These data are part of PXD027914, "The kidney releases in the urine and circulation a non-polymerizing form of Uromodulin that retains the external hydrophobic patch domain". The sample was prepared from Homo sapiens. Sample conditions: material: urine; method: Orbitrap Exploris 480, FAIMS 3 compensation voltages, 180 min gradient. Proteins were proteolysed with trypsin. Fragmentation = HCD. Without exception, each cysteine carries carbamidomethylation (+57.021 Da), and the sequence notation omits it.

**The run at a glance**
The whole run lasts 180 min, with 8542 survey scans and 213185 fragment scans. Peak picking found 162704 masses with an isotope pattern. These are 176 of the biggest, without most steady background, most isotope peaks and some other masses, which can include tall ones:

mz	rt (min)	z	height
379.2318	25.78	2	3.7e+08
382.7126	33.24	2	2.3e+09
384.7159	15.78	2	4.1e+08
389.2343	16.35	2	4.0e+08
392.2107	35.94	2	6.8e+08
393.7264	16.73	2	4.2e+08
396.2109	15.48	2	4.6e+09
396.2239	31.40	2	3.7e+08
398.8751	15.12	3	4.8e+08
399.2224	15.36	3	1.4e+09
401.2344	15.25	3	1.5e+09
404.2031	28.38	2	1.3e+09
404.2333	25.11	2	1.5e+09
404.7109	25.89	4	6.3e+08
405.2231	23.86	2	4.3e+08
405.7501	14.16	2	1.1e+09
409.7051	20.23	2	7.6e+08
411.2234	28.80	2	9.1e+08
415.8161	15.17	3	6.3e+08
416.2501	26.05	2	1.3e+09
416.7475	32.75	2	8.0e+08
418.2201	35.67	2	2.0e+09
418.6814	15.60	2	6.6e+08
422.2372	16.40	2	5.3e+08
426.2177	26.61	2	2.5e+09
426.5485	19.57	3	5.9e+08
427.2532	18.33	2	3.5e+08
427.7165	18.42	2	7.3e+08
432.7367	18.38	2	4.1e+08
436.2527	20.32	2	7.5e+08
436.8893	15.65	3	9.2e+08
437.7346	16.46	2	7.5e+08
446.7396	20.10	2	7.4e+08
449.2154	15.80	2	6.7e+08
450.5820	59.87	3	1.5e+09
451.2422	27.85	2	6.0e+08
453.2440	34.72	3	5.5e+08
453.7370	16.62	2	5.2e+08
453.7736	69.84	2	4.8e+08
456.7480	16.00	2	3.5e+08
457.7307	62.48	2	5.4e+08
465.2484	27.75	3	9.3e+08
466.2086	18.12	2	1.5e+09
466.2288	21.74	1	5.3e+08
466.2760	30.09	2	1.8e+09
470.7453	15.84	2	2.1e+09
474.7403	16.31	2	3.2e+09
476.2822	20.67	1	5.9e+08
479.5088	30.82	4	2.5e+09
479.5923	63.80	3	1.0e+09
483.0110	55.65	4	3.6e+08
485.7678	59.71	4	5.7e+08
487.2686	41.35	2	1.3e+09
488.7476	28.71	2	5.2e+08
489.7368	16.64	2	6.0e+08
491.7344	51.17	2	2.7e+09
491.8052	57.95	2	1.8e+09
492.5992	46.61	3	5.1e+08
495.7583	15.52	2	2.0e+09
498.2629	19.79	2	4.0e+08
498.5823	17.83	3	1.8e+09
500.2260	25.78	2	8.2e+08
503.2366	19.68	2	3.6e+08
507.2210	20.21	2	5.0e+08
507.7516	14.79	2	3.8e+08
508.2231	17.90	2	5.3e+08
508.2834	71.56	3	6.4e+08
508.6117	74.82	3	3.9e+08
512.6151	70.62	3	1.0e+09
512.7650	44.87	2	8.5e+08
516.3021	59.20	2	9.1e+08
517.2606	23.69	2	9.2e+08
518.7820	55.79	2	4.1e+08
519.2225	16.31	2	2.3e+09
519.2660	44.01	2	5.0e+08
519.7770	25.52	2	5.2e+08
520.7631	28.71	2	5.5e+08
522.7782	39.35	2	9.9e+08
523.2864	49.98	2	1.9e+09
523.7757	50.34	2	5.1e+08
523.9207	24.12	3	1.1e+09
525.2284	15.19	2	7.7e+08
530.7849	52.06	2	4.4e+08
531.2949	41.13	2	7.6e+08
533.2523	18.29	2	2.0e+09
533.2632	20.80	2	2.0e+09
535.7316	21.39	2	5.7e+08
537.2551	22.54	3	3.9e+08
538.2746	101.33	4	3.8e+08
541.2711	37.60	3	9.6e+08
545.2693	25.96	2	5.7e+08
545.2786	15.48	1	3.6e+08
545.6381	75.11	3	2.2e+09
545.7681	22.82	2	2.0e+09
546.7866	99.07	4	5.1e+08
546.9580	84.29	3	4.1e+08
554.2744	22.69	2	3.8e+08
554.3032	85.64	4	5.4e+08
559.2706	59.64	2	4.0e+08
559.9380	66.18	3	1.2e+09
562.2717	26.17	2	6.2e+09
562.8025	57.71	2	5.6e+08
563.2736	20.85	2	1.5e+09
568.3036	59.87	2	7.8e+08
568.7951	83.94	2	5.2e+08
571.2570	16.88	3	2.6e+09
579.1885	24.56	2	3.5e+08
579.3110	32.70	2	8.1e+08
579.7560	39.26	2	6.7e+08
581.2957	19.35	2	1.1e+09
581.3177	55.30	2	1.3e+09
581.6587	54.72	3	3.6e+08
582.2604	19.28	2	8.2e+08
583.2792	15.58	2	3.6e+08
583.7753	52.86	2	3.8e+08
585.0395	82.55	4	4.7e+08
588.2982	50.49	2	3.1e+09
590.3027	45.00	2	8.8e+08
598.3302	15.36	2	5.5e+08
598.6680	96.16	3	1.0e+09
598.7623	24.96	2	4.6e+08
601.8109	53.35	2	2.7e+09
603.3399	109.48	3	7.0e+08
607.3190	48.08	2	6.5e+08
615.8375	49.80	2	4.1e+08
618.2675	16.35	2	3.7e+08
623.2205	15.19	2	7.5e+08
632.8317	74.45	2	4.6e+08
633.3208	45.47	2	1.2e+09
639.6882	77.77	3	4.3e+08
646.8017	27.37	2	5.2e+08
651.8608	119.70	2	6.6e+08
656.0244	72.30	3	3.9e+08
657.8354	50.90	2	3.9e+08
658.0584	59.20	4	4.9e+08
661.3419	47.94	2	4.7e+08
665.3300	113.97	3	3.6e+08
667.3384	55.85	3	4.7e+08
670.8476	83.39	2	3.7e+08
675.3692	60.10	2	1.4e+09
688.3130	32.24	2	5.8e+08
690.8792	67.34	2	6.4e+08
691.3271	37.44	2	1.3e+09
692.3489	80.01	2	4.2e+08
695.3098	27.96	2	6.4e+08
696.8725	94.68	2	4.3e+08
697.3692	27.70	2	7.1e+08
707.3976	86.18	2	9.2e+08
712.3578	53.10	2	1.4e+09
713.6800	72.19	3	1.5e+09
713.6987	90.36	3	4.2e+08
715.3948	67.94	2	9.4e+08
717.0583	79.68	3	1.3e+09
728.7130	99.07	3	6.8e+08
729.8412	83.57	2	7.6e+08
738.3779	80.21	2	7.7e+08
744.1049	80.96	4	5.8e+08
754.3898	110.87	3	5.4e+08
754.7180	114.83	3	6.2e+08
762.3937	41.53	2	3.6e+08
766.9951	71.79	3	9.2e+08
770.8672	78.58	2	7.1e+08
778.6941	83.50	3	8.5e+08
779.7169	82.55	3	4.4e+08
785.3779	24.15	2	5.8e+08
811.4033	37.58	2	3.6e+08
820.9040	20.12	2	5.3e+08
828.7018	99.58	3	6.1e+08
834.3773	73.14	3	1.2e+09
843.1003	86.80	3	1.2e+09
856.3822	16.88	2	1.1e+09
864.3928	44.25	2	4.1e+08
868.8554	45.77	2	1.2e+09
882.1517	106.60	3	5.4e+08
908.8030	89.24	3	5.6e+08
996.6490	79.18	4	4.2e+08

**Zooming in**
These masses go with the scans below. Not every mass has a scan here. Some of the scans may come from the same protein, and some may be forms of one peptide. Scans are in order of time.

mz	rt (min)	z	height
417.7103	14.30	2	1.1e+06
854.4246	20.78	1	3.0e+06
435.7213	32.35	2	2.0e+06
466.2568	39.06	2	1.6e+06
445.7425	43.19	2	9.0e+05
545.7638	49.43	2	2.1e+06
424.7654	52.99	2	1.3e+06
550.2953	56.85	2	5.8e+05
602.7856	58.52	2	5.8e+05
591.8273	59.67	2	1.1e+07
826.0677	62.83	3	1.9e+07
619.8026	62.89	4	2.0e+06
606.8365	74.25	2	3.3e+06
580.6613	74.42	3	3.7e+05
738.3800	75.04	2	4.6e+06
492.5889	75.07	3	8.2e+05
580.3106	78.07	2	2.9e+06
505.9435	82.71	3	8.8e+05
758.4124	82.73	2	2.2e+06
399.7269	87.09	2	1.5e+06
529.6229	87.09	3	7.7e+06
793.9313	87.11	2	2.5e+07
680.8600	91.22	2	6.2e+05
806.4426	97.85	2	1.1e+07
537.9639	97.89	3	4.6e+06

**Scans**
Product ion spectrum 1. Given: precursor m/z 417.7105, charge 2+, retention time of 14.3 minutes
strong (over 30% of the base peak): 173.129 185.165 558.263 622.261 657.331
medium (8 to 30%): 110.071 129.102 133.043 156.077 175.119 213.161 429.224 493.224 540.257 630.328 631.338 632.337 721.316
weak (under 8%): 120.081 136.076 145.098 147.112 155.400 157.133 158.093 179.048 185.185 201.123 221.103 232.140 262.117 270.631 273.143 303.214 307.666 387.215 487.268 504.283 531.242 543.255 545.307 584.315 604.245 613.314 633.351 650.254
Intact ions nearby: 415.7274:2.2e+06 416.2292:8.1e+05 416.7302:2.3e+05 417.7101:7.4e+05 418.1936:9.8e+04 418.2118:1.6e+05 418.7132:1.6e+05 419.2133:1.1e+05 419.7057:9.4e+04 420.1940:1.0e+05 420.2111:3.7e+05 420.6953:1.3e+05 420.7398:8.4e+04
Ion assignments:
| m/z | ion |
|---|---|
| 558.263 | y5-64 |
| 185.165 | a2 |
| 622.261 | y5 |
| 657.331 | y6-64 |
| 721.316 | y6 |
| 175.119 | y1 |
| 429.224 | y4-64 |
| 213.161 | b2 |
| 493.224 | y4 |
| 158.093 | y1-17 |
| 232.140 | y2 |
| 604.245 | y5-18 |
Peptide call: LVENM[+15.9949]GR
Confidence: 99%
From: Beta-galactosidase (GLB1, P16278) (or a close relative)

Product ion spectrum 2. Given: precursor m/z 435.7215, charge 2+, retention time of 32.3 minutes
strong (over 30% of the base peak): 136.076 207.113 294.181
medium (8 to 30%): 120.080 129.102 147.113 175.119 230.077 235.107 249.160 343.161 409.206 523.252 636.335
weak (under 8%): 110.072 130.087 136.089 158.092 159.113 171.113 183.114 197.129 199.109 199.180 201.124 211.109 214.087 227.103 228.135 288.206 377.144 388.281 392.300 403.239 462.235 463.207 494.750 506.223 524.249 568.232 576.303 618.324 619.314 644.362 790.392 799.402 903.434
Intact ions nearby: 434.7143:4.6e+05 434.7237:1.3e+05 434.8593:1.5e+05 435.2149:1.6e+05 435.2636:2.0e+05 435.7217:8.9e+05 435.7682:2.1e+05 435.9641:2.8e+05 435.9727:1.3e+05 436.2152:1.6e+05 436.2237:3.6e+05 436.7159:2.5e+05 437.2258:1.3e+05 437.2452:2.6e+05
Ion assignments:
| m/z | ion |
|---|---|
| 136.076 | immonium Y |
| 207.113 | a2 |
| 294.181 | y2 |
| 636.335 | y5 |
| 523.252 | y4 |
| 343.161 | IND internal |
| 120.080 | immonium F |
| 129.102 | y1-18 |
| 235.107 | b2 |
| 147.113 | y1 |
| 409.206 | y3 |
| 230.077 | ND internal |
| 619.314 | y5-17 |
| 506.223 | y4-17 |
| 130.087 | y1-17 |
| 228.135 | IN internal |
| 799.402 | y6 |
| 377.144 | NDF internal |
| 462.235 | b4 |
| 618.324 | y5-18 |
Peptide call: AYINDFK
Confidence: 99%
From: Beta-galactosidase (GLB1, P16278)

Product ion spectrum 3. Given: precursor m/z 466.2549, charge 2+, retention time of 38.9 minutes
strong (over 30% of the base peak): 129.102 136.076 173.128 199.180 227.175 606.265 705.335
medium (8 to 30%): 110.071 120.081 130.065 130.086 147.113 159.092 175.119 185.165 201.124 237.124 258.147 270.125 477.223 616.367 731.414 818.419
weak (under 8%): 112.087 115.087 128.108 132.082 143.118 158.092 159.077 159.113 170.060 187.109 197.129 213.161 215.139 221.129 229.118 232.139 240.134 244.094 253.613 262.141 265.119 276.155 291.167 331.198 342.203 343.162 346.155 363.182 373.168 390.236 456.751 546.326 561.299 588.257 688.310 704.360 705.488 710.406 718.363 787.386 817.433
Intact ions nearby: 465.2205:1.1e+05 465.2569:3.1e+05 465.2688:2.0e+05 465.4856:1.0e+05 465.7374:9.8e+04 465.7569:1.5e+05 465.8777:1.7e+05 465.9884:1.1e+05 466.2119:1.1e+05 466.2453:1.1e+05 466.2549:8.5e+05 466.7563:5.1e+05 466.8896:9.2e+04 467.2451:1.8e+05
Relative to scan 1, this peptide measures about 97.09 Da heavier. The peaks in common include that scan's y1 and y2. Shifted by that mass: that scan's y6 to 818.419 (y7 here).
Ion assignments:
| m/z | ion |
|---|---|
| 705.335 | y6 |
| 199.180 | a2 |
| 606.265 | y5 |
| 227.175 | b2 |
| 175.119 | y1 |
| 477.223 | y4 |
| 818.419 | y7 |
| 185.165 | LV-28 internal |
| 201.124 | VE-28 internal |
| 343.162 | VEN internal |
| 346.155 | y3-17 |
| 342.203 | LVE internal |
| 588.257 | y5-18 |
| 229.118 | VE internal |
| 158.092 | y1-17 |
| 363.182 | y3 |
| 232.139 | y2 |
| 213.161 | LV internal |
| 688.310 | y6-17 |
| 112.087 | immonium R-17 |
| 244.094 | EN internal |
Peptide call: LLVENMGR
Confidence: 95%
From: Beta-galactosidase (GLB1, P16278) (or a close relative)

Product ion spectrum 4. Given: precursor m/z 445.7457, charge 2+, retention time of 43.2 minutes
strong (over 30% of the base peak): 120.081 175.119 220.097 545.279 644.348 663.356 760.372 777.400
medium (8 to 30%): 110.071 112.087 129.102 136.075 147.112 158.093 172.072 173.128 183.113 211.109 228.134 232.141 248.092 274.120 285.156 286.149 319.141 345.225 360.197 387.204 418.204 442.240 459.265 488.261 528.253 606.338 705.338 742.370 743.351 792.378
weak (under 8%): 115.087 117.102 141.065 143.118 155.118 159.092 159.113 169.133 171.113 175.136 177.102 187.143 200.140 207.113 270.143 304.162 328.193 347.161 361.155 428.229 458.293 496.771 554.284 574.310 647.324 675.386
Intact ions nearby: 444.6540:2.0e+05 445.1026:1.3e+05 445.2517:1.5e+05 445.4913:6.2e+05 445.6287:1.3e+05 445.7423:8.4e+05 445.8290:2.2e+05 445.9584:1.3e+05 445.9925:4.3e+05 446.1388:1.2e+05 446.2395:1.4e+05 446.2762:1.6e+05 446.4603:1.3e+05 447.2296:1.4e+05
Ion assignments:
| m/z | ion |
|---|---|
| 120.081 | immonium F |
| 663.356 | y6 |
| 777.400 | y7 |
| 175.119 | y1 |
| 760.372 | y7-17 |
| 459.265 | y4 |
| 158.093 | y1-17 |
| 232.141 | y2 |
| 528.253 | b5-18 |
| 319.141 | NGF internal |
| 211.109 | b2-17 |
| 606.338 | y5 |
| 112.087 | immonium R-17 |
| 172.072 | NG internal |
| 228.134 | b2 |
| 442.240 | y4-17 |
| 285.156 | b3 |
| 345.225 | y3 |
| 200.140 | a2 |
| 171.113 | LG internal |
| 143.118 | LG-28 internal |
| 328.193 | y3-17 |
Peptide call: INGFNLGR
Confidence: 99%
From: Beta-galactosidase (GLB1, P16278) (or a close relative)

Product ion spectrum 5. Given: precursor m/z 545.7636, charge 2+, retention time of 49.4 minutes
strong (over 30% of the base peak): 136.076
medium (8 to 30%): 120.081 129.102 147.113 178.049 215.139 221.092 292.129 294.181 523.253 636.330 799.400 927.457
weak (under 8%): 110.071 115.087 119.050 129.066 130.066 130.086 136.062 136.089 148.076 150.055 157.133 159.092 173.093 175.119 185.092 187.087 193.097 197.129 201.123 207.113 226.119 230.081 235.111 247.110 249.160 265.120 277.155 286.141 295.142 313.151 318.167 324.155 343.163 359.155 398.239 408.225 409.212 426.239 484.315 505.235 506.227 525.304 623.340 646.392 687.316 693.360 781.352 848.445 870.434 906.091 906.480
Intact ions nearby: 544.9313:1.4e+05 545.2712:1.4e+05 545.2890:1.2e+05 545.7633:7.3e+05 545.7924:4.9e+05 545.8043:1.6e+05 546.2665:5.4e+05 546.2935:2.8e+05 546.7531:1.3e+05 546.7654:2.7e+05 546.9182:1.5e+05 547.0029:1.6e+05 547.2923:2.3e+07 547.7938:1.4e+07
Compared with scan 2, the neutral mass is about 220.08 Da heavier. The peaks in common include that scan's y1, y2, y3, y4, y5 and y6.
Ion assignments:
| m/z | ion |
|---|---|
| 136.076 | immonium Y |
| 221.092 | b2 |
| 129.102 | y1-18 |
| 927.457 | y8 |
| 294.181 | y2 |
| 523.253 | y4 |
| 292.129 | b3 |
| 147.113 | y1 |
| 636.330 | y5 |
| 120.081 | immonium F |
| 799.400 | y6 |
| 193.097 | a2 |
| 506.227 | y4-17 |
| 130.086 | y1-17 |
| 409.212 | y3 |
| 277.155 | y2-17 |
| 870.434 | y7 |
| 343.163 | IND internal |
| 505.235 | y4-18 |
| 129.066 | GA internal |
Peptide call: YGAYINDFK
Confidence: 99%
From: Beta-galactosidase (GLB1, P16278)

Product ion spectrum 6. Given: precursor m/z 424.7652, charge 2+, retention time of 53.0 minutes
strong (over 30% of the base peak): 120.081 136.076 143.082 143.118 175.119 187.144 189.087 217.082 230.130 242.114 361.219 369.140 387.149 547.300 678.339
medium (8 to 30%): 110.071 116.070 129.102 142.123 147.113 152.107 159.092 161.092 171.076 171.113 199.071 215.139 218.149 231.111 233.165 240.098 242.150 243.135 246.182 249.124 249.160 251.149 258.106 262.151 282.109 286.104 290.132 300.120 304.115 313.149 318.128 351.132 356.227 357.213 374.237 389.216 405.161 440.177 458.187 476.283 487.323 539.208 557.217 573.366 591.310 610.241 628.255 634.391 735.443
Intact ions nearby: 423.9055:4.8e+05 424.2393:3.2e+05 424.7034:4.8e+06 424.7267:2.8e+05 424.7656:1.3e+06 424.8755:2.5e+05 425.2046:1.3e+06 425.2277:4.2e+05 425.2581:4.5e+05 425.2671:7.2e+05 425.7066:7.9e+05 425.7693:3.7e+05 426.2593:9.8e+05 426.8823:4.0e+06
Ion assignments:
| m/z | ion |
|---|---|
| 120.081 | immonium F |
| 187.144 | a2 |
| 634.391 | y5 |
| 147.113 | y1 |
| 356.227 | y3-18 |
| 129.102 | y1-18 |
| 215.139 | b2 |
| 735.443 | y6 |
| 357.213 | y3-17 |
| 487.323 | y4 |
| 246.182 | y2 |
| 374.237 | y3 |
Peptide call: LTFIQVK
Confidence: 95%
From: Beta-galactosidase (GLB1, P16278)

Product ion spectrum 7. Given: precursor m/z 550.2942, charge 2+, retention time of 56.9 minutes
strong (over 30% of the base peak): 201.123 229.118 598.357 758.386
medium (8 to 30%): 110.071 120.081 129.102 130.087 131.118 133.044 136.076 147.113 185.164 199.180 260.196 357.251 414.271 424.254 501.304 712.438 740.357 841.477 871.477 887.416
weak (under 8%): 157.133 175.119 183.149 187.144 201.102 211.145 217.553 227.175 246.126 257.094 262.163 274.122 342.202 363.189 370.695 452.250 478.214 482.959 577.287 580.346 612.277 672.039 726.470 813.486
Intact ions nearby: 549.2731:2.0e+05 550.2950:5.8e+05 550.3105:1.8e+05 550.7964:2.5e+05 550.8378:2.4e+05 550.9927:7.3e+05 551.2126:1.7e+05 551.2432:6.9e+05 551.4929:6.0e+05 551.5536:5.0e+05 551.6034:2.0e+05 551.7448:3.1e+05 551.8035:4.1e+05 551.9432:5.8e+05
Ion assignments:
| m/z | ion |
|---|---|
| 201.123 | a2 |
| 598.357 | y6 |
| 229.118 | b2 |
| 758.386 | y7 |
| 871.477 | y8 |
| 147.113 | y1 |
| 129.102 | y1-18 |
| 414.271 | y4 |
| 130.087 | y1-17 |
| 199.180 | IL-28 internal |
| 133.044 | immonium C(cam) |
| 357.251 | y3 |
| 501.304 | y5 |
| 260.196 | y2 |
| 452.250 | PSGPI internal |
| 274.122 | LC internal |
| 183.149 | PI-28 internal |
| 580.346 | y6-18 |
| 342.202 | b3 |
| 246.126 | LC-28 internal |
| 370.695 | y7-18^2+ |
| 227.175 | IL internal |
| 211.145 | PI internal |
Peptide call: DILCPSGPIK
Confidence: 99%
From: Beta-galactosidase (GLB1, P16278)

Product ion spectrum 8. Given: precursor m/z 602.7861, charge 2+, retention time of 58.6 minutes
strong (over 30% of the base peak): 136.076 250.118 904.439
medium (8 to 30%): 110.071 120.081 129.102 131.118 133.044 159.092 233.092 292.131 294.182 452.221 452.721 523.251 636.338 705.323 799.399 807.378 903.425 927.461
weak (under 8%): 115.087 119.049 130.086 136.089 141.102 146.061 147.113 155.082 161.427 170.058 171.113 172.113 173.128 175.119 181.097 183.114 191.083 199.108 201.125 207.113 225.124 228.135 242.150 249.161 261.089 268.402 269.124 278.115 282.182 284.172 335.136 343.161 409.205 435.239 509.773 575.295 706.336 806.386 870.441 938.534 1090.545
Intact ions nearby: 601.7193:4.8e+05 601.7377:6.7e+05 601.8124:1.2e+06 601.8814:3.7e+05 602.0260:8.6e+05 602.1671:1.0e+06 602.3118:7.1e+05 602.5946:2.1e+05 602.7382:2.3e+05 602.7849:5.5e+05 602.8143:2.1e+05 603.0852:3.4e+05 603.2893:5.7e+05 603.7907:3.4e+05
Relative to scan 5, this peptide measures about 114.05 Da heavier. Recurring here: scan 5's y1, y2, y3, y4, y5, y6, y7 and y8. Shifted by that mass: scan 5's b2 to 335.136 (b3 here).
Ion assignments:
| m/z | ion |
|---|---|
| 136.076 | immonium Y |
| 250.118 | a2 |
| 129.102 | y1-18 |
| 294.182 | y2 |
| 120.081 | immonium F |
| 927.461 | y8 |
| 292.131 | YGA internal |
| 636.338 | y5 |
| 799.399 | y6 |
| 523.251 | y4 |
| 147.113 | y1 |
| 130.086 | y1-17 |
| 343.161 | IND internal |
| 409.205 | y3 |
| 261.089 | b2-17 |
| 278.115 | b2 |
| 335.136 | b3 |
| 870.441 | y7 |
Peptide call: NYGAYINDFK
Confidence: 99%
From: Beta-galactosidase (GLB1, P16278)

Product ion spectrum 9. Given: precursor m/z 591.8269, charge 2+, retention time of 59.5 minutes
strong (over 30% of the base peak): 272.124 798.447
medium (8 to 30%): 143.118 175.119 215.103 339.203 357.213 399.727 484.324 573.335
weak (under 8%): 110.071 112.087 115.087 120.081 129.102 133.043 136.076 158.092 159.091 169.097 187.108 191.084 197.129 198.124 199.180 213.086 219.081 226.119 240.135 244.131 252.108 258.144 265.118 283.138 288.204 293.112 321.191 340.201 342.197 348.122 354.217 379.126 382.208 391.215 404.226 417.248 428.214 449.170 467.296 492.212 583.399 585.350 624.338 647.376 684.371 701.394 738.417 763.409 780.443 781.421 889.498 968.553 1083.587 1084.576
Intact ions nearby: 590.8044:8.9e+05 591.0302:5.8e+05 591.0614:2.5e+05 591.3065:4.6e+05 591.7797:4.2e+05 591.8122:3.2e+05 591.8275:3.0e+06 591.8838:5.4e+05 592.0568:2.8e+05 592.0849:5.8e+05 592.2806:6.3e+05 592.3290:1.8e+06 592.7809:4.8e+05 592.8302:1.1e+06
Ion assignments:
| m/z | ion |
|---|---|
| 798.447 | y7 |
| 272.124 | b3 |
| 215.103 | b2 |
| 399.727 | y7^2+ |
| 573.335 | y5 |
| 175.119 | y1 |
| 339.203 | IPQ internal |
| 701.394 | y6 |
| 226.119 | PQ internal |
| 968.553 | y9 |
| 781.421 | y7-17 |
| 187.108 | a2 |
| 1083.587 | y10 |
| 382.208 | PQGV internal |
| 391.215 | y7-17^2+ |
| 684.371 | y6-17 |
| 417.248 | y3 |
| 780.443 | y7-18 |
| 198.124 | PQ-28 internal |
| 283.138 | PQG internal |
| 342.197 | y6-18^2+ |
| 158.092 | y1-17 |
| 624.338 | PQGVLE internal |
| 244.131 | a3 |
| 112.087 | immonium R-17 |
Peptide call: VDGIPQGVLER
Confidence: 99%
From: Beta-galactosidase (GLB1, P16278)

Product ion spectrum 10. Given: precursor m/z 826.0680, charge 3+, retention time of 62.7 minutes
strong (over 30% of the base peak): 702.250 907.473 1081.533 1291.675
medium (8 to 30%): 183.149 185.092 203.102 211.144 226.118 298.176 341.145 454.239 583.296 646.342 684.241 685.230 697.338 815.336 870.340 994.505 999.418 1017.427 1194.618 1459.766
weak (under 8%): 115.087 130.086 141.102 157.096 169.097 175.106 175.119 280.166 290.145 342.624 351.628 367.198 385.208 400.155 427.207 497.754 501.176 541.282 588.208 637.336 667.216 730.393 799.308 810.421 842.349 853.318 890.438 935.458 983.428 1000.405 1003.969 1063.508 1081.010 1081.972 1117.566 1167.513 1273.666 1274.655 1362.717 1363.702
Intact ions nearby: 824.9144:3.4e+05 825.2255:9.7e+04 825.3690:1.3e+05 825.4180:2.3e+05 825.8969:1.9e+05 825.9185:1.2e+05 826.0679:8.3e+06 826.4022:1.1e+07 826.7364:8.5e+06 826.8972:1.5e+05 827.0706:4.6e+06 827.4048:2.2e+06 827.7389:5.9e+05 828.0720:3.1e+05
Ion assignments:
| m/z | ion |
|---|---|
| 1291.675 | y12 |
| 907.473 | y8 |
| 702.250 | PQDCSN internal |
| 1081.533 | y10 |
| 298.176 | b3-18 |
| 185.092 | b2-18 |
| 994.505 | y9 |
| 183.149 | LP-28 internal |
| 646.342 | y12^2+ |
| 1017.427 | b9 |
| 203.102 | b2 |
| 1459.766 | y14 |
| 454.239 | y8^2+ |
| 341.145 | PQD internal |
| 211.144 | LP internal |
| 697.338 | y6 |
| 1194.618 | y11 |
| 226.118 | PQ internal |
| 583.296 | y5 |
| 999.418 | b9-18 |
| 175.119 | y1 |
| 501.176 | PQDC internal |
| 1274.655 | y12-17 |
| 427.207 | y3 |
| 1081.010 | y20^2+ |
| 810.421 | y7 |
| 141.102 | PA-28 internal |
| 1000.405 | b9-17 |
| 588.208 | PQDCS internal |
| 1273.666 | y12-18 |
| 890.438 | y8-17 |
| 175.106 | a2 |
| 497.754 | y9^2+ |
| 290.145 | y2 |
| 169.097 | PA internal |
| 1362.717 | y13 |
| 385.208 | PLSS internal |
| 637.336 | y12-18^2+ |
| 730.393 | y14^2+ |
| 1167.513 | b11-18 |
| 157.096 | GV internal |
Peptide call: TTLPQDCSNPAPLSSPLNGVHDR
Confidence: 99%
From: Beta-galactosidase (GLB1, P16278)

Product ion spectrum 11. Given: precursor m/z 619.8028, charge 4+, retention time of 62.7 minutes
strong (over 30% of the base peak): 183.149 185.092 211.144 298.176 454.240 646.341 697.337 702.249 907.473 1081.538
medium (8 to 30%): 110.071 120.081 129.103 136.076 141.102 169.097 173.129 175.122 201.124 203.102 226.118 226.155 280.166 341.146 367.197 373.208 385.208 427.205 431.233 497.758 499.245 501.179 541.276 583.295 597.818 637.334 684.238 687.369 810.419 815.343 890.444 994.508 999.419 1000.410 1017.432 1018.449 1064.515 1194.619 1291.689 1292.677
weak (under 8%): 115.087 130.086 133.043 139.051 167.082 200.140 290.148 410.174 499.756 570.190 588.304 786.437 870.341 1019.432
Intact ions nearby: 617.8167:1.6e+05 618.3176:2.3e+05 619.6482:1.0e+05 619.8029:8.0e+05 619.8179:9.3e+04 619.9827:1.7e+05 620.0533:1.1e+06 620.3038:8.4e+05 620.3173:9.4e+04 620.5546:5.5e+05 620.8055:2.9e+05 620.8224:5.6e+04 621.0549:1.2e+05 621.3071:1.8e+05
The same neutral mass as scan 10, at another charge and at about the same time. Recurring here: that scan's y8, y8^2+, y9, y9^2+, y10, y11, y12 and y12^2+.
Ion assignments:
| m/z | ion |
|---|---|
| 183.149 | LP-28 internal |
| 907.473 | y8 |
| 1081.538 | y10 |
| 646.341 | y12^2+ |
| 702.249 | PQDCSN internal |
| 298.176 | b3-18 |
| 211.144 | LP internal |
| 454.240 | y8^2+ |
| 697.337 | y6 |
| 185.092 | b2-18 |
| 994.508 | y9 |
| 1017.432 | b9 |
| 541.276 | y10^2+ |
| 341.146 | PQD internal |
| 583.295 | y5 |
| 203.102 | b2 |
| 1194.619 | y11 |
| 175.122 | y1 |
| 385.208 | PLSS internal |
| 1000.410 | b9-17 |
| 141.102 | PA-28 internal |
| 226.118 | PQ internal |
| 1291.689 | y12 |
| 427.205 | y3 |
| 110.071 | immonium H |
| 497.758 | y9^2+ |
| 173.129 | LS-28 internal |
| 431.233 | y12^3+ |
| 201.124 | LS internal |
| 999.419 | b9-18 |
| 501.179 | PQDC internal |
| 169.097 | PA internal |
| 1064.515 | y10-17 |
| 597.818 | y11^2+ |
| 810.419 | y7 |
| 637.334 | y12-18^2+ |
| 890.444 | y8-17 |
| 410.174 | y3-17 |
| 133.043 | immonium C(cam) |
| 290.148 | y2 |
Peptide call: TTLPQDCSNPAPLSSPLNGVHDR
Confidence: 99%
From: Beta-galactosidase (GLB1, P16278)

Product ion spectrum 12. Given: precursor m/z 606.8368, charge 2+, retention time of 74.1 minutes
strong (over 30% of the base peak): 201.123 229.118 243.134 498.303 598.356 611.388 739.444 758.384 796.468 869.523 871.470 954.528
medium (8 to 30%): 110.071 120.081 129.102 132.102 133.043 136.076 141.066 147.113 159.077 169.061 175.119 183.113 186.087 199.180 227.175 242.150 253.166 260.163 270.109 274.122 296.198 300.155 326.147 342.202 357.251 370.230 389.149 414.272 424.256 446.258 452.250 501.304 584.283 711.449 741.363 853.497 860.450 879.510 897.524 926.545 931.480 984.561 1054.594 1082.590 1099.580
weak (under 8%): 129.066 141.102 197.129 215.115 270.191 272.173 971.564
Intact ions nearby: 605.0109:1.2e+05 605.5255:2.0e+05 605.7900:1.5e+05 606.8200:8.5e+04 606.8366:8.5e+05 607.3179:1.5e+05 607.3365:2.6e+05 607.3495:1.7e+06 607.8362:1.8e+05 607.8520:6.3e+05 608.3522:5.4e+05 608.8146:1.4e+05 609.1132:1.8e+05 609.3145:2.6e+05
Relative to scan 7, this peptide measures about 113.09 Da heavier. Recurring here: that scan's y1, y3, y4, y5, y6, y7 and y8. Shifted by that mass: scan 7's b2 to 342.202 (b3 here).
Ion assignments:
| m/z | ion |
|---|---|
| 598.356 | y6 |
| 758.384 | y7 |
| 229.118 | b2 |
| 871.470 | y8 |
| 201.123 | a2 |
| 342.202 | b3 |
| 414.272 | y4 |
| 242.150 | y5-18^2+ |
| 741.363 | y7-17 |
| 984.561 | y9 |
| 129.102 | y1-18 |
| 357.251 | y3 |
| 133.043 | immonium C(cam) |
| 501.304 | y5 |
| 1099.580 | y10 |
| 147.113 | y1 |
| 452.250 | PSGPI internal |
Peptide call: LDILCPSGPIK
Confidence: 99%
From: Beta-galactosidase (GLB1, P16278)

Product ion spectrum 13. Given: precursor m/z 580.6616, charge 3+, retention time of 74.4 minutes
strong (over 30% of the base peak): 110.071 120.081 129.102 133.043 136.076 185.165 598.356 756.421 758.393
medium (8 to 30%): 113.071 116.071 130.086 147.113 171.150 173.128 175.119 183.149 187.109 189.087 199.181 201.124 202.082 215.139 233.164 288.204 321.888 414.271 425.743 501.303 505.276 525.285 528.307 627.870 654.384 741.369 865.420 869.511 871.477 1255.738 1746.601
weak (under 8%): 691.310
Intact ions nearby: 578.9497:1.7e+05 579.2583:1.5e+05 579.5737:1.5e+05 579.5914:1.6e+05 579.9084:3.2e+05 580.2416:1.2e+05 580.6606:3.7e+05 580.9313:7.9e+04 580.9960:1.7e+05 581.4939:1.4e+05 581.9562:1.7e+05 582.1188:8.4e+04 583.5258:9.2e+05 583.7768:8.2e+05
Compared with scan 12, the neutral mass is about 527.30 Da heavier. Recurring here: that scan's y1, y4, y5, y6, y7 and y8. Moved by the same mass: that scan's b2 to 756.421 (b8 here), b3 to 869.511 (b9 here).
Ion assignments:
| m/z | ion |
|---|---|
| 598.356 | y6 |
| 756.421 | b8 |
| 758.393 | y7 |
| 133.043 | immonium C(cam) |
| 129.102 | y1-18 |
| 869.511 | b9 |
| 147.113 | y1 |
| 414.271 | y4 |
| 130.086 | y1-17 |
| 871.477 | y8 |
| 501.303 | y5 |
Peptide call: KTVGAALDILCPSGPIK
Confidence: 99%
From: Beta-galactosidase (GLB1, P16278)

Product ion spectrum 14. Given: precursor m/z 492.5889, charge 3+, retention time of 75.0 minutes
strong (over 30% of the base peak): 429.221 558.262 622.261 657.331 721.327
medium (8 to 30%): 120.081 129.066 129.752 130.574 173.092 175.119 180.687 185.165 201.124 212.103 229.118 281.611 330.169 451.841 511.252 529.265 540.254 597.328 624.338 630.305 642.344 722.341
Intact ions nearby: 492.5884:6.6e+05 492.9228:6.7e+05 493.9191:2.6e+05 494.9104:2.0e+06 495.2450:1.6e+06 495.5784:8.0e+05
Relative to scan 1, this peptide measures about 641.34 Da heavier. Shared peaks include that scan's y1, y5 and y6.
Ion assignments:
| m/z | ion |
|---|---|
| 558.262 | y5-64 |
| 657.331 | y6-64 |
| 622.261 | y5 |
| 429.221 | y4-64 |
| 721.327 | y6 |
| 511.252 | b6-18 |
| 529.265 | b6 |
| 129.066 | b2 |
| 175.119 | y1 |
| 642.344 | b7 |
| 624.338 | b7-18 |
Peptide call: AGATLDLLVENM[+15.9949]GR
Confidence: 90%
From: Beta-galactosidase (GLB1, P16278)

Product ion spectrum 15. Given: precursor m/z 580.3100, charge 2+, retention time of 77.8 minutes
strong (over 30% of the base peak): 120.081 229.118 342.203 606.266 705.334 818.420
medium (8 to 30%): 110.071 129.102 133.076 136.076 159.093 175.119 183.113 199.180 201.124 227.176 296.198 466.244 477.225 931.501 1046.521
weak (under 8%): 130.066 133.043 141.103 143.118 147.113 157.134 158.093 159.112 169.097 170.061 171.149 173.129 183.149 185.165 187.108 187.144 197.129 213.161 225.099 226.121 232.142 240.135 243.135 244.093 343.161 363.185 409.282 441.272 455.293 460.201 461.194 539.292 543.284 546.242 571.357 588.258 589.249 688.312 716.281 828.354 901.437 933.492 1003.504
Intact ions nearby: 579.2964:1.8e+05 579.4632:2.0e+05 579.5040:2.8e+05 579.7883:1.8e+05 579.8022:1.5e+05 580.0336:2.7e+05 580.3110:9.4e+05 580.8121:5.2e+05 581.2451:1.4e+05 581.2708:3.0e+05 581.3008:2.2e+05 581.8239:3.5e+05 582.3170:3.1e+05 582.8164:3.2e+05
Relative to scan 3, this peptide measures about 228.11 Da heavier. Shared peaks include that scan's y1, y2, y3, y4, y5, y6 and y7.
Ion assignments:
| m/z | ion |
|---|---|
| 705.334 | y6 |
| 606.266 | y5 |
| 818.420 | y7 |
| 229.118 | b2 |
| 342.203 | b3 |
| 201.124 | a2 |
| 199.180 | LL-28 internal |
| 175.119 | y1 |
| 477.225 | y4 |
| 931.501 | y8 |
| 1046.521 | y9 |
| 227.176 | LL internal |
| 185.165 | LV-28 internal |
| 213.161 | LV internal |
| 343.161 | VEN internal |
| 244.093 | EN internal |
| 588.258 | y5-18 |
| 158.093 | y1-17 |
| 363.185 | y3 |
| 460.201 | y4-17 |
| 441.272 | DLLV internal |
| 688.312 | y6-17 |
| 232.142 | y2 |
Peptide call: LDLLVENMGR
Confidence: 95%
From: Beta-galactosidase (GLB1, P16278) (or a close relative)

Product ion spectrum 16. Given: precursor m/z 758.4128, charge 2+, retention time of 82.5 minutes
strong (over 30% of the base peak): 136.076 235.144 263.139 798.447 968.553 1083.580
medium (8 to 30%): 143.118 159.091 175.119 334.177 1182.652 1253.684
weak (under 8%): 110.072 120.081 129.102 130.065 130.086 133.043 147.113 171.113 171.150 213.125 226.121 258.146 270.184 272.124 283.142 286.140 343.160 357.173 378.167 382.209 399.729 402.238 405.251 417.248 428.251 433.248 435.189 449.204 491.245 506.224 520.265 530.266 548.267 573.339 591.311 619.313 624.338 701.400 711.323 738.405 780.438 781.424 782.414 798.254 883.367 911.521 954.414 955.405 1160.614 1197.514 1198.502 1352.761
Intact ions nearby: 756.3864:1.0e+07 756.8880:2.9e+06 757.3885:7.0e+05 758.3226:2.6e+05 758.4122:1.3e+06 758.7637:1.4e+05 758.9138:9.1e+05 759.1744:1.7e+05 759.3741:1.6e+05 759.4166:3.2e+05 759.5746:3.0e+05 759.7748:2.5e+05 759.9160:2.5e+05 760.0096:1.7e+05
Against scan 9, the neutral mass is about 333.17 Da heavier. The peaks in common include scan 9's y1, y3, y5, y6, y7, y7^2+, y9 and y10. Moved by the same mass: scan 9's b2 to 548.267 (b5 here).
Ion assignments:
| m/z | ion |
|---|---|
| 798.447 | y7 |
| 235.144 | a2 |
| 136.076 | immonium Y |
| 263.139 | b2 |
| 1083.580 | y10 |
| 968.553 | y9 |
| 334.177 | b3 |
| 1253.684 | y12 |
| 1182.652 | y11 |
| 175.119 | y1 |
| 143.118 | VA-28 internal |
| 286.140 | AVD internal |
| 781.424 | y7-17 |
| 171.113 | VA internal |
| 343.160 | AVDG internal |
| 573.339 | y5 |
| 417.248 | y3 |
| 399.729 | y7^2+ |
| 911.521 | y8 |
| 382.209 | PQGV internal |
| 283.142 | PQG internal |
| 548.267 | b5 |
| 624.338 | PQGVLE internal |
| 405.251 | a4 |
| 226.121 | PQ internal |
| 272.124 | VDG internal |
| 701.400 | y6 |
| 270.184 | VAV internal |
| 780.438 | y7-18 |
| 433.248 | b4 |
| 530.266 | b5-18 |
| 1352.761 | y13 |
Peptide call: YVAVDGIPQGVLER
Confidence: 99%
From: Beta-galactosidase (GLB1, P16278)

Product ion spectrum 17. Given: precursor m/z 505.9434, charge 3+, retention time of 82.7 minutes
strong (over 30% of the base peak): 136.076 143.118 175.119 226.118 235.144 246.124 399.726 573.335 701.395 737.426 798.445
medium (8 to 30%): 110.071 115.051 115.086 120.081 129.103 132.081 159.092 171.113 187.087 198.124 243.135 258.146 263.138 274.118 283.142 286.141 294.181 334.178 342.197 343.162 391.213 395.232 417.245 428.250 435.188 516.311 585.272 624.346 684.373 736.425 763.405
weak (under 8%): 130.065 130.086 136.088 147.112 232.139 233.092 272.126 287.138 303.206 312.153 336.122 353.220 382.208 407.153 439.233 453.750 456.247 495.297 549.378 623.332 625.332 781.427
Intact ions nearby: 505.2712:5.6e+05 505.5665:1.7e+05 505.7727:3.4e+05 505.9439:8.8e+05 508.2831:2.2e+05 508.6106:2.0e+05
Same neutral mass as scan 16, at another charge and at about the same time. The peaks in common include that scan's b2, b3, y1, y3, y5, y6, y7 and y7^2+.
Ion assignments:
| m/z | ion |
|---|---|
| 573.335 | y5 |
| 798.445 | y7 |
| 136.076 | immonium Y |
| 701.395 | y6 |
| 235.144 | a2 |
| 399.726 | y7^2+ |
| 175.119 | y1 |
| 143.118 | VA-28 internal |
| 226.118 | PQ internal |
| 684.373 | y6-17 |
| 263.138 | b2 |
| 286.141 | AVD internal |
| 391.213 | y7-17^2+ |
| 334.178 | b3 |
| 343.162 | AVDG internal |
| 171.113 | VA internal |
| 198.124 | PQ-28 internal |
| 417.245 | y3 |
| 283.142 | PQG internal |
| 243.135 | LE internal |
| 516.311 | y4 |
| 342.197 | y6-18^2+ |
| 287.138 | y2-17 |
| 382.208 | PQGV internal |
| 272.126 | VDG internal |
Peptide call: YVAVDGIPQGVLER
Confidence: 99%
From: Beta-galactosidase (GLB1, P16278)

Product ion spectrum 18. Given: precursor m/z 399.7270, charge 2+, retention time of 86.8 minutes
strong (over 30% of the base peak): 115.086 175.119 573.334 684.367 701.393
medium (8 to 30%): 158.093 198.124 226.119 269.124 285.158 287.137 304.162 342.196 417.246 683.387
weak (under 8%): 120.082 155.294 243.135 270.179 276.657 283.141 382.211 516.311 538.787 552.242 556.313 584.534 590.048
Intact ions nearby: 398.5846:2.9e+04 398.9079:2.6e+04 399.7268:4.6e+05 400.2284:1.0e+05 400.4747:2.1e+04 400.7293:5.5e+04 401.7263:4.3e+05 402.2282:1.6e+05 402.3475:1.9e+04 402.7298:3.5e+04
Relative to scan 9, the neutral mass is about 384.20 Da lighter. Recurring here: scan 9's y1, y3, y5 and y6.
Ion assignments:
| m/z | ion |
|---|---|
| 573.334 | y5 |
| 701.393 | y6 |
| 684.367 | y6-17 |
| 175.119 | y1 |
| 226.119 | b2 |
| 198.124 | a2 |
| 417.246 | y3 |
| 342.196 | y6-18^2+ |
| 683.387 | y6-18 |
| 287.137 | y2-17 |
| 158.093 | y1-17 |
| 304.162 | y2 |
| 285.158 | QGV internal |
| 283.141 | b3 |
| 382.211 | b4 |
| 516.311 | y4 |
| 556.313 | y5-17 |
| 243.135 | LE internal |
| 270.179 | GVL internal |
Peptide call: PQGVLER
Confidence: 99%
From: Beta-galactosidase (GLB1, P16278)

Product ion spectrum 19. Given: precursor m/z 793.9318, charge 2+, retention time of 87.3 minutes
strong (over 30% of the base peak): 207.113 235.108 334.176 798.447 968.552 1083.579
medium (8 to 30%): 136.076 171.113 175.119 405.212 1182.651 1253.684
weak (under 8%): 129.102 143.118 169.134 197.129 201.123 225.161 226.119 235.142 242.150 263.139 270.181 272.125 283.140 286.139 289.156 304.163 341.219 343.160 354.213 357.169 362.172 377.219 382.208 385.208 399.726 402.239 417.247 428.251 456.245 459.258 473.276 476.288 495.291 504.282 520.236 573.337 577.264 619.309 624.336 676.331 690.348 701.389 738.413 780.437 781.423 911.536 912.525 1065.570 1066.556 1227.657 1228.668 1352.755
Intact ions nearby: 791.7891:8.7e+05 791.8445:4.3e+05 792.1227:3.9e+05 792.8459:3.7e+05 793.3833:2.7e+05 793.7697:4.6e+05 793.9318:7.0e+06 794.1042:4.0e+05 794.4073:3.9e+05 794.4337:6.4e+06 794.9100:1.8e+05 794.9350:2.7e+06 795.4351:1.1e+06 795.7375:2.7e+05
Against scan 16, the neutral mass is about 71.04 Da heavier. Shared peaks include that scan's y7, y7^2+, y8, y9, y10, y11, y12 and y13. Shifted by that mass: that scan's b2 to 334.176 (b3 here), b3 to 405.212 (b4 here), b4 to 504.282 (b5 here), b5 to 619.309 (b6 here).
Ion assignments:
| m/z | ion |
|---|---|
| 798.447 | y7 |
| 235.108 | b2 |
| 1083.579 | y10 |
| 968.552 | y9 |
| 334.176 | b3 |
| 207.113 | a2 |
| 1253.684 | y12 |
| 1182.651 | y11 |
| 405.212 | b4 |
| 136.076 | immonium Y |
| 175.119 | y1 |
| 171.113 | VA internal |
| 781.423 | y7-17 |
| 417.247 | y3 |
| 143.118 | VA-28 internal |
| 911.536 | y8 |
| 343.160 | AVDG internal |
| 286.139 | AVD internal |
| 573.337 | y5 |
| 377.219 | a4 |
| 382.208 | PQGV internal |
| 385.208 | VAVD internal |
| 1352.755 | y13 |
| 619.309 | b6 |
| 504.282 | b5 |
| 270.181 | VAV internal |
| 399.726 | y7^2+ |
| 283.140 | PQG internal |
| 263.139 | YV internal |
| 624.336 | PQGVLE internal |
| 476.288 | a5 |
| 226.119 | PQ internal |
| 676.331 | b7 |
| 272.125 | VDG internal |
| 701.389 | y6 |
| 304.163 | y2 |
| 495.291 | PQGVL internal |
| 1066.556 | y10-17 |
| 780.437 | y7-18 |
| 235.142 | YV-28 internal |
| 1065.570 | y10-18 |
Peptide call: AYVAVDGIPQGVLER
Confidence: 99%
From: Beta-galactosidase (GLB1, P16278)

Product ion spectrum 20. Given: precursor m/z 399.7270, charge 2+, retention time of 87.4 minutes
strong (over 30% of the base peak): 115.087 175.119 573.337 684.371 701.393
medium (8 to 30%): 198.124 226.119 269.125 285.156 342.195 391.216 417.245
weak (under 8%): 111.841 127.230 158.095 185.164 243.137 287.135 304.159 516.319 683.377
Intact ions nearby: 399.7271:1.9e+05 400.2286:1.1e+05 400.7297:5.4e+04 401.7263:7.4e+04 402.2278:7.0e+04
The same precursor as scan 18. Recurring here: scan 18's b2, y1, y2, y3, y4, y5 and y6.
Ion assignments:
| m/z | ion |
|---|---|
| 573.337 | y5 |
| 701.393 | y6 |
| 684.371 | y6-17 |
| 175.119 | y1 |
| 226.119 | b2 |
| 417.245 | y3 |
| 198.124 | a2 |
| 391.216 | prec-17^2+ |
| 342.195 | y6-18^2+ |
| 285.156 | QGV internal |
| 158.095 | y1-17 |
| 683.377 | y6-18 |
| 287.135 | y2-17 |
| 516.319 | y4 |
| 304.159 | y2 |
Peptide call: PQGVLER
Confidence: 99%
From: Beta-galactosidase (GLB1, P16278)

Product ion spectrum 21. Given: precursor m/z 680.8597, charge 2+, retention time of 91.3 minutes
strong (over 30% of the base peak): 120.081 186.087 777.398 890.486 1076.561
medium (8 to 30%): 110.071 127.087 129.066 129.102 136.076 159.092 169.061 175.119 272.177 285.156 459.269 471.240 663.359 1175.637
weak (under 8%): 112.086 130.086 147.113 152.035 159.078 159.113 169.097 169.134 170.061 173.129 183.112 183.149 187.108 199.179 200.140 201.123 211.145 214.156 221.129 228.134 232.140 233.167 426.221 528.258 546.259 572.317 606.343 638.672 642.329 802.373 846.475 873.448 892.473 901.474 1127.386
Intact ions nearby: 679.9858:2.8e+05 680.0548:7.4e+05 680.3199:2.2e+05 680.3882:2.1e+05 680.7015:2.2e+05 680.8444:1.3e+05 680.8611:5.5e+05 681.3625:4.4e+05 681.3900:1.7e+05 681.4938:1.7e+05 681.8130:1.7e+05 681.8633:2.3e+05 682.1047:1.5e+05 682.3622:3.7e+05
Compared with scan 4, the neutral mass is about 470.23 Da heavier. Shared peaks include scan 4's y1, y2, y4, y5, y6 and y7.
Ion assignments:
| m/z | ion |
|---|---|
| 186.087 | b2 |
| 1076.561 | y9 |
| 777.398 | y7 |
| 890.486 | y8 |
| 120.081 | immonium F |
| 285.156 | b3 |
| 169.061 | b2-17 |
| 663.359 | y6 |
| 159.092 | immonium W |
| 175.119 | y1 |
| 1175.637 | y10 |
| 459.269 | y4 |
| 471.240 | b4 |
| 606.343 | y5 |
| 873.448 | y8-17 |
| 232.140 | y2 |
| 200.140 | QV-28 internal |
| 112.086 | immonium R-17 |
| 228.134 | QV internal |
Peptide call: GQVWINGFNLGR
Confidence: 99%
From: Beta-galactosidase (GLB1, P16278) (or a close relative)

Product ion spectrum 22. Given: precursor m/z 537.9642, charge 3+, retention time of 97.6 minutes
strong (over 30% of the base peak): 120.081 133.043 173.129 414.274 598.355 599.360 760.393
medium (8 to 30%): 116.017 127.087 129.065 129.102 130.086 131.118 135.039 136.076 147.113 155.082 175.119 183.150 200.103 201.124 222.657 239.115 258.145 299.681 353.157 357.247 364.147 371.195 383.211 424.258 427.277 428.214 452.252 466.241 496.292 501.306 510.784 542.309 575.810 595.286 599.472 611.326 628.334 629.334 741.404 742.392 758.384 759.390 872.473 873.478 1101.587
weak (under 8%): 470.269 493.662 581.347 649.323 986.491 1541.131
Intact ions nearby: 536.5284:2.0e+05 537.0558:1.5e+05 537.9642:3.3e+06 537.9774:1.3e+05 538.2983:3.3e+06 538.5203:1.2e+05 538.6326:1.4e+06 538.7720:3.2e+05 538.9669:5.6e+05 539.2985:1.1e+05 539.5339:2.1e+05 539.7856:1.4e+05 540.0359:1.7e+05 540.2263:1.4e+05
Compared with scan 13, this peptide measures about 128.09 Da lighter. Recurring here: scan 13's y1, y4, y5, y6 and y7. Shifted by that mass: that scan's b8 to 628.334 (b7 here), b9 to 741.404 (b8 here).
Ion assignments:
| m/z | ion |
|---|---|
| 173.129 | a2 |
| 598.355 | y6 |
| 133.043 | immonium C(cam) |
| 414.274 | y4 |
| 201.124 | b2 |
| 758.384 | y7 |
| 200.103 | GAA internal |
| 628.334 | b7 |
| 129.102 | y1-18 |
| 357.247 | y3 |
| 501.306 | y5 |
| 147.113 | y1 |
| 452.252 | y13^3+ |
| 130.086 | y1-17 |
| 741.404 | b8 |
| 299.681 | y6^2+ |
| 371.195 | AALD internal |
| 258.145 | b3 |
Peptide call: TVGAALDILCPSGPIK
Confidence: 99%
From: Beta-galactosidase (GLB1, P16278)

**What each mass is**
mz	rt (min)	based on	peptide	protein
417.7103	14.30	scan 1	LVENM[+15.9949]GR	GLB1 (or a close relative)
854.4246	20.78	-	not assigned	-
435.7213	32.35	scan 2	AYINDFK	GLB1
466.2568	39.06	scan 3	LLVENMGR	GLB1 (or a close relative)
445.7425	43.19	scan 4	INGFNLGR	GLB1 (or a close relative)
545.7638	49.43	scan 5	YGAYINDFK	GLB1
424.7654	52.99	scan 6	LTFIQVK	GLB1
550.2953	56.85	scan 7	DILCPSGPIK	GLB1
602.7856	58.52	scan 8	NYGAYINDFK	GLB1
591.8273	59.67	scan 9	VDGIPQGVLER	GLB1
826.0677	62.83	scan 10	TTLPQDCSNPAPLSSPLNGVHDR	GLB1
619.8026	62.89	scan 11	TTLPQDCSNPAPLSSPLNGVHDR	GLB1
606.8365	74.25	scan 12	LDILCPSGPIK	GLB1
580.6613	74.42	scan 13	KTVGAALDILCPSGPIK	GLB1
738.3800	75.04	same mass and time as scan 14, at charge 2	AGATLDLLVENM[+15.9949]GR	GLB1
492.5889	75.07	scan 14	AGATLDLLVENM[+15.9949]GR	GLB1
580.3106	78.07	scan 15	LDLLVENMGR	GLB1 (or a close relative)
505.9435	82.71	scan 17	YVAVDGIPQGVLER	GLB1
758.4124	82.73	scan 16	YVAVDGIPQGVLER	GLB1
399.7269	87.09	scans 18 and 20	PQGVLER	GLB1
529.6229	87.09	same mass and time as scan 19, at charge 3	AYVAVDGIPQGVLER	GLB1
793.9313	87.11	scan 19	AYVAVDGIPQGVLER	GLB1
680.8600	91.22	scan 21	GQVWINGFNLGR	GLB1 (or a close relative)
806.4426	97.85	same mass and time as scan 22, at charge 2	TVGAALDILCPSGPIK	GLB1
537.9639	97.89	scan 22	TVGAALDILCPSGPIK	GLB1

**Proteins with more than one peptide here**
- Scans 1, 2, 3, 4, 5, 6, 7, 8, 9, 10, 11, 12, 13, 14, 15, 16, 17, 18, 19, 20, 21 and 22: 19 peptides of Beta-galactosidase (GLB1, P16278). These scans cover residues 383-399, 404-410, 420-457, 469-482, 484-493 and 579-590 of its 677 residues. 5 of the peptides could also come from a close relative.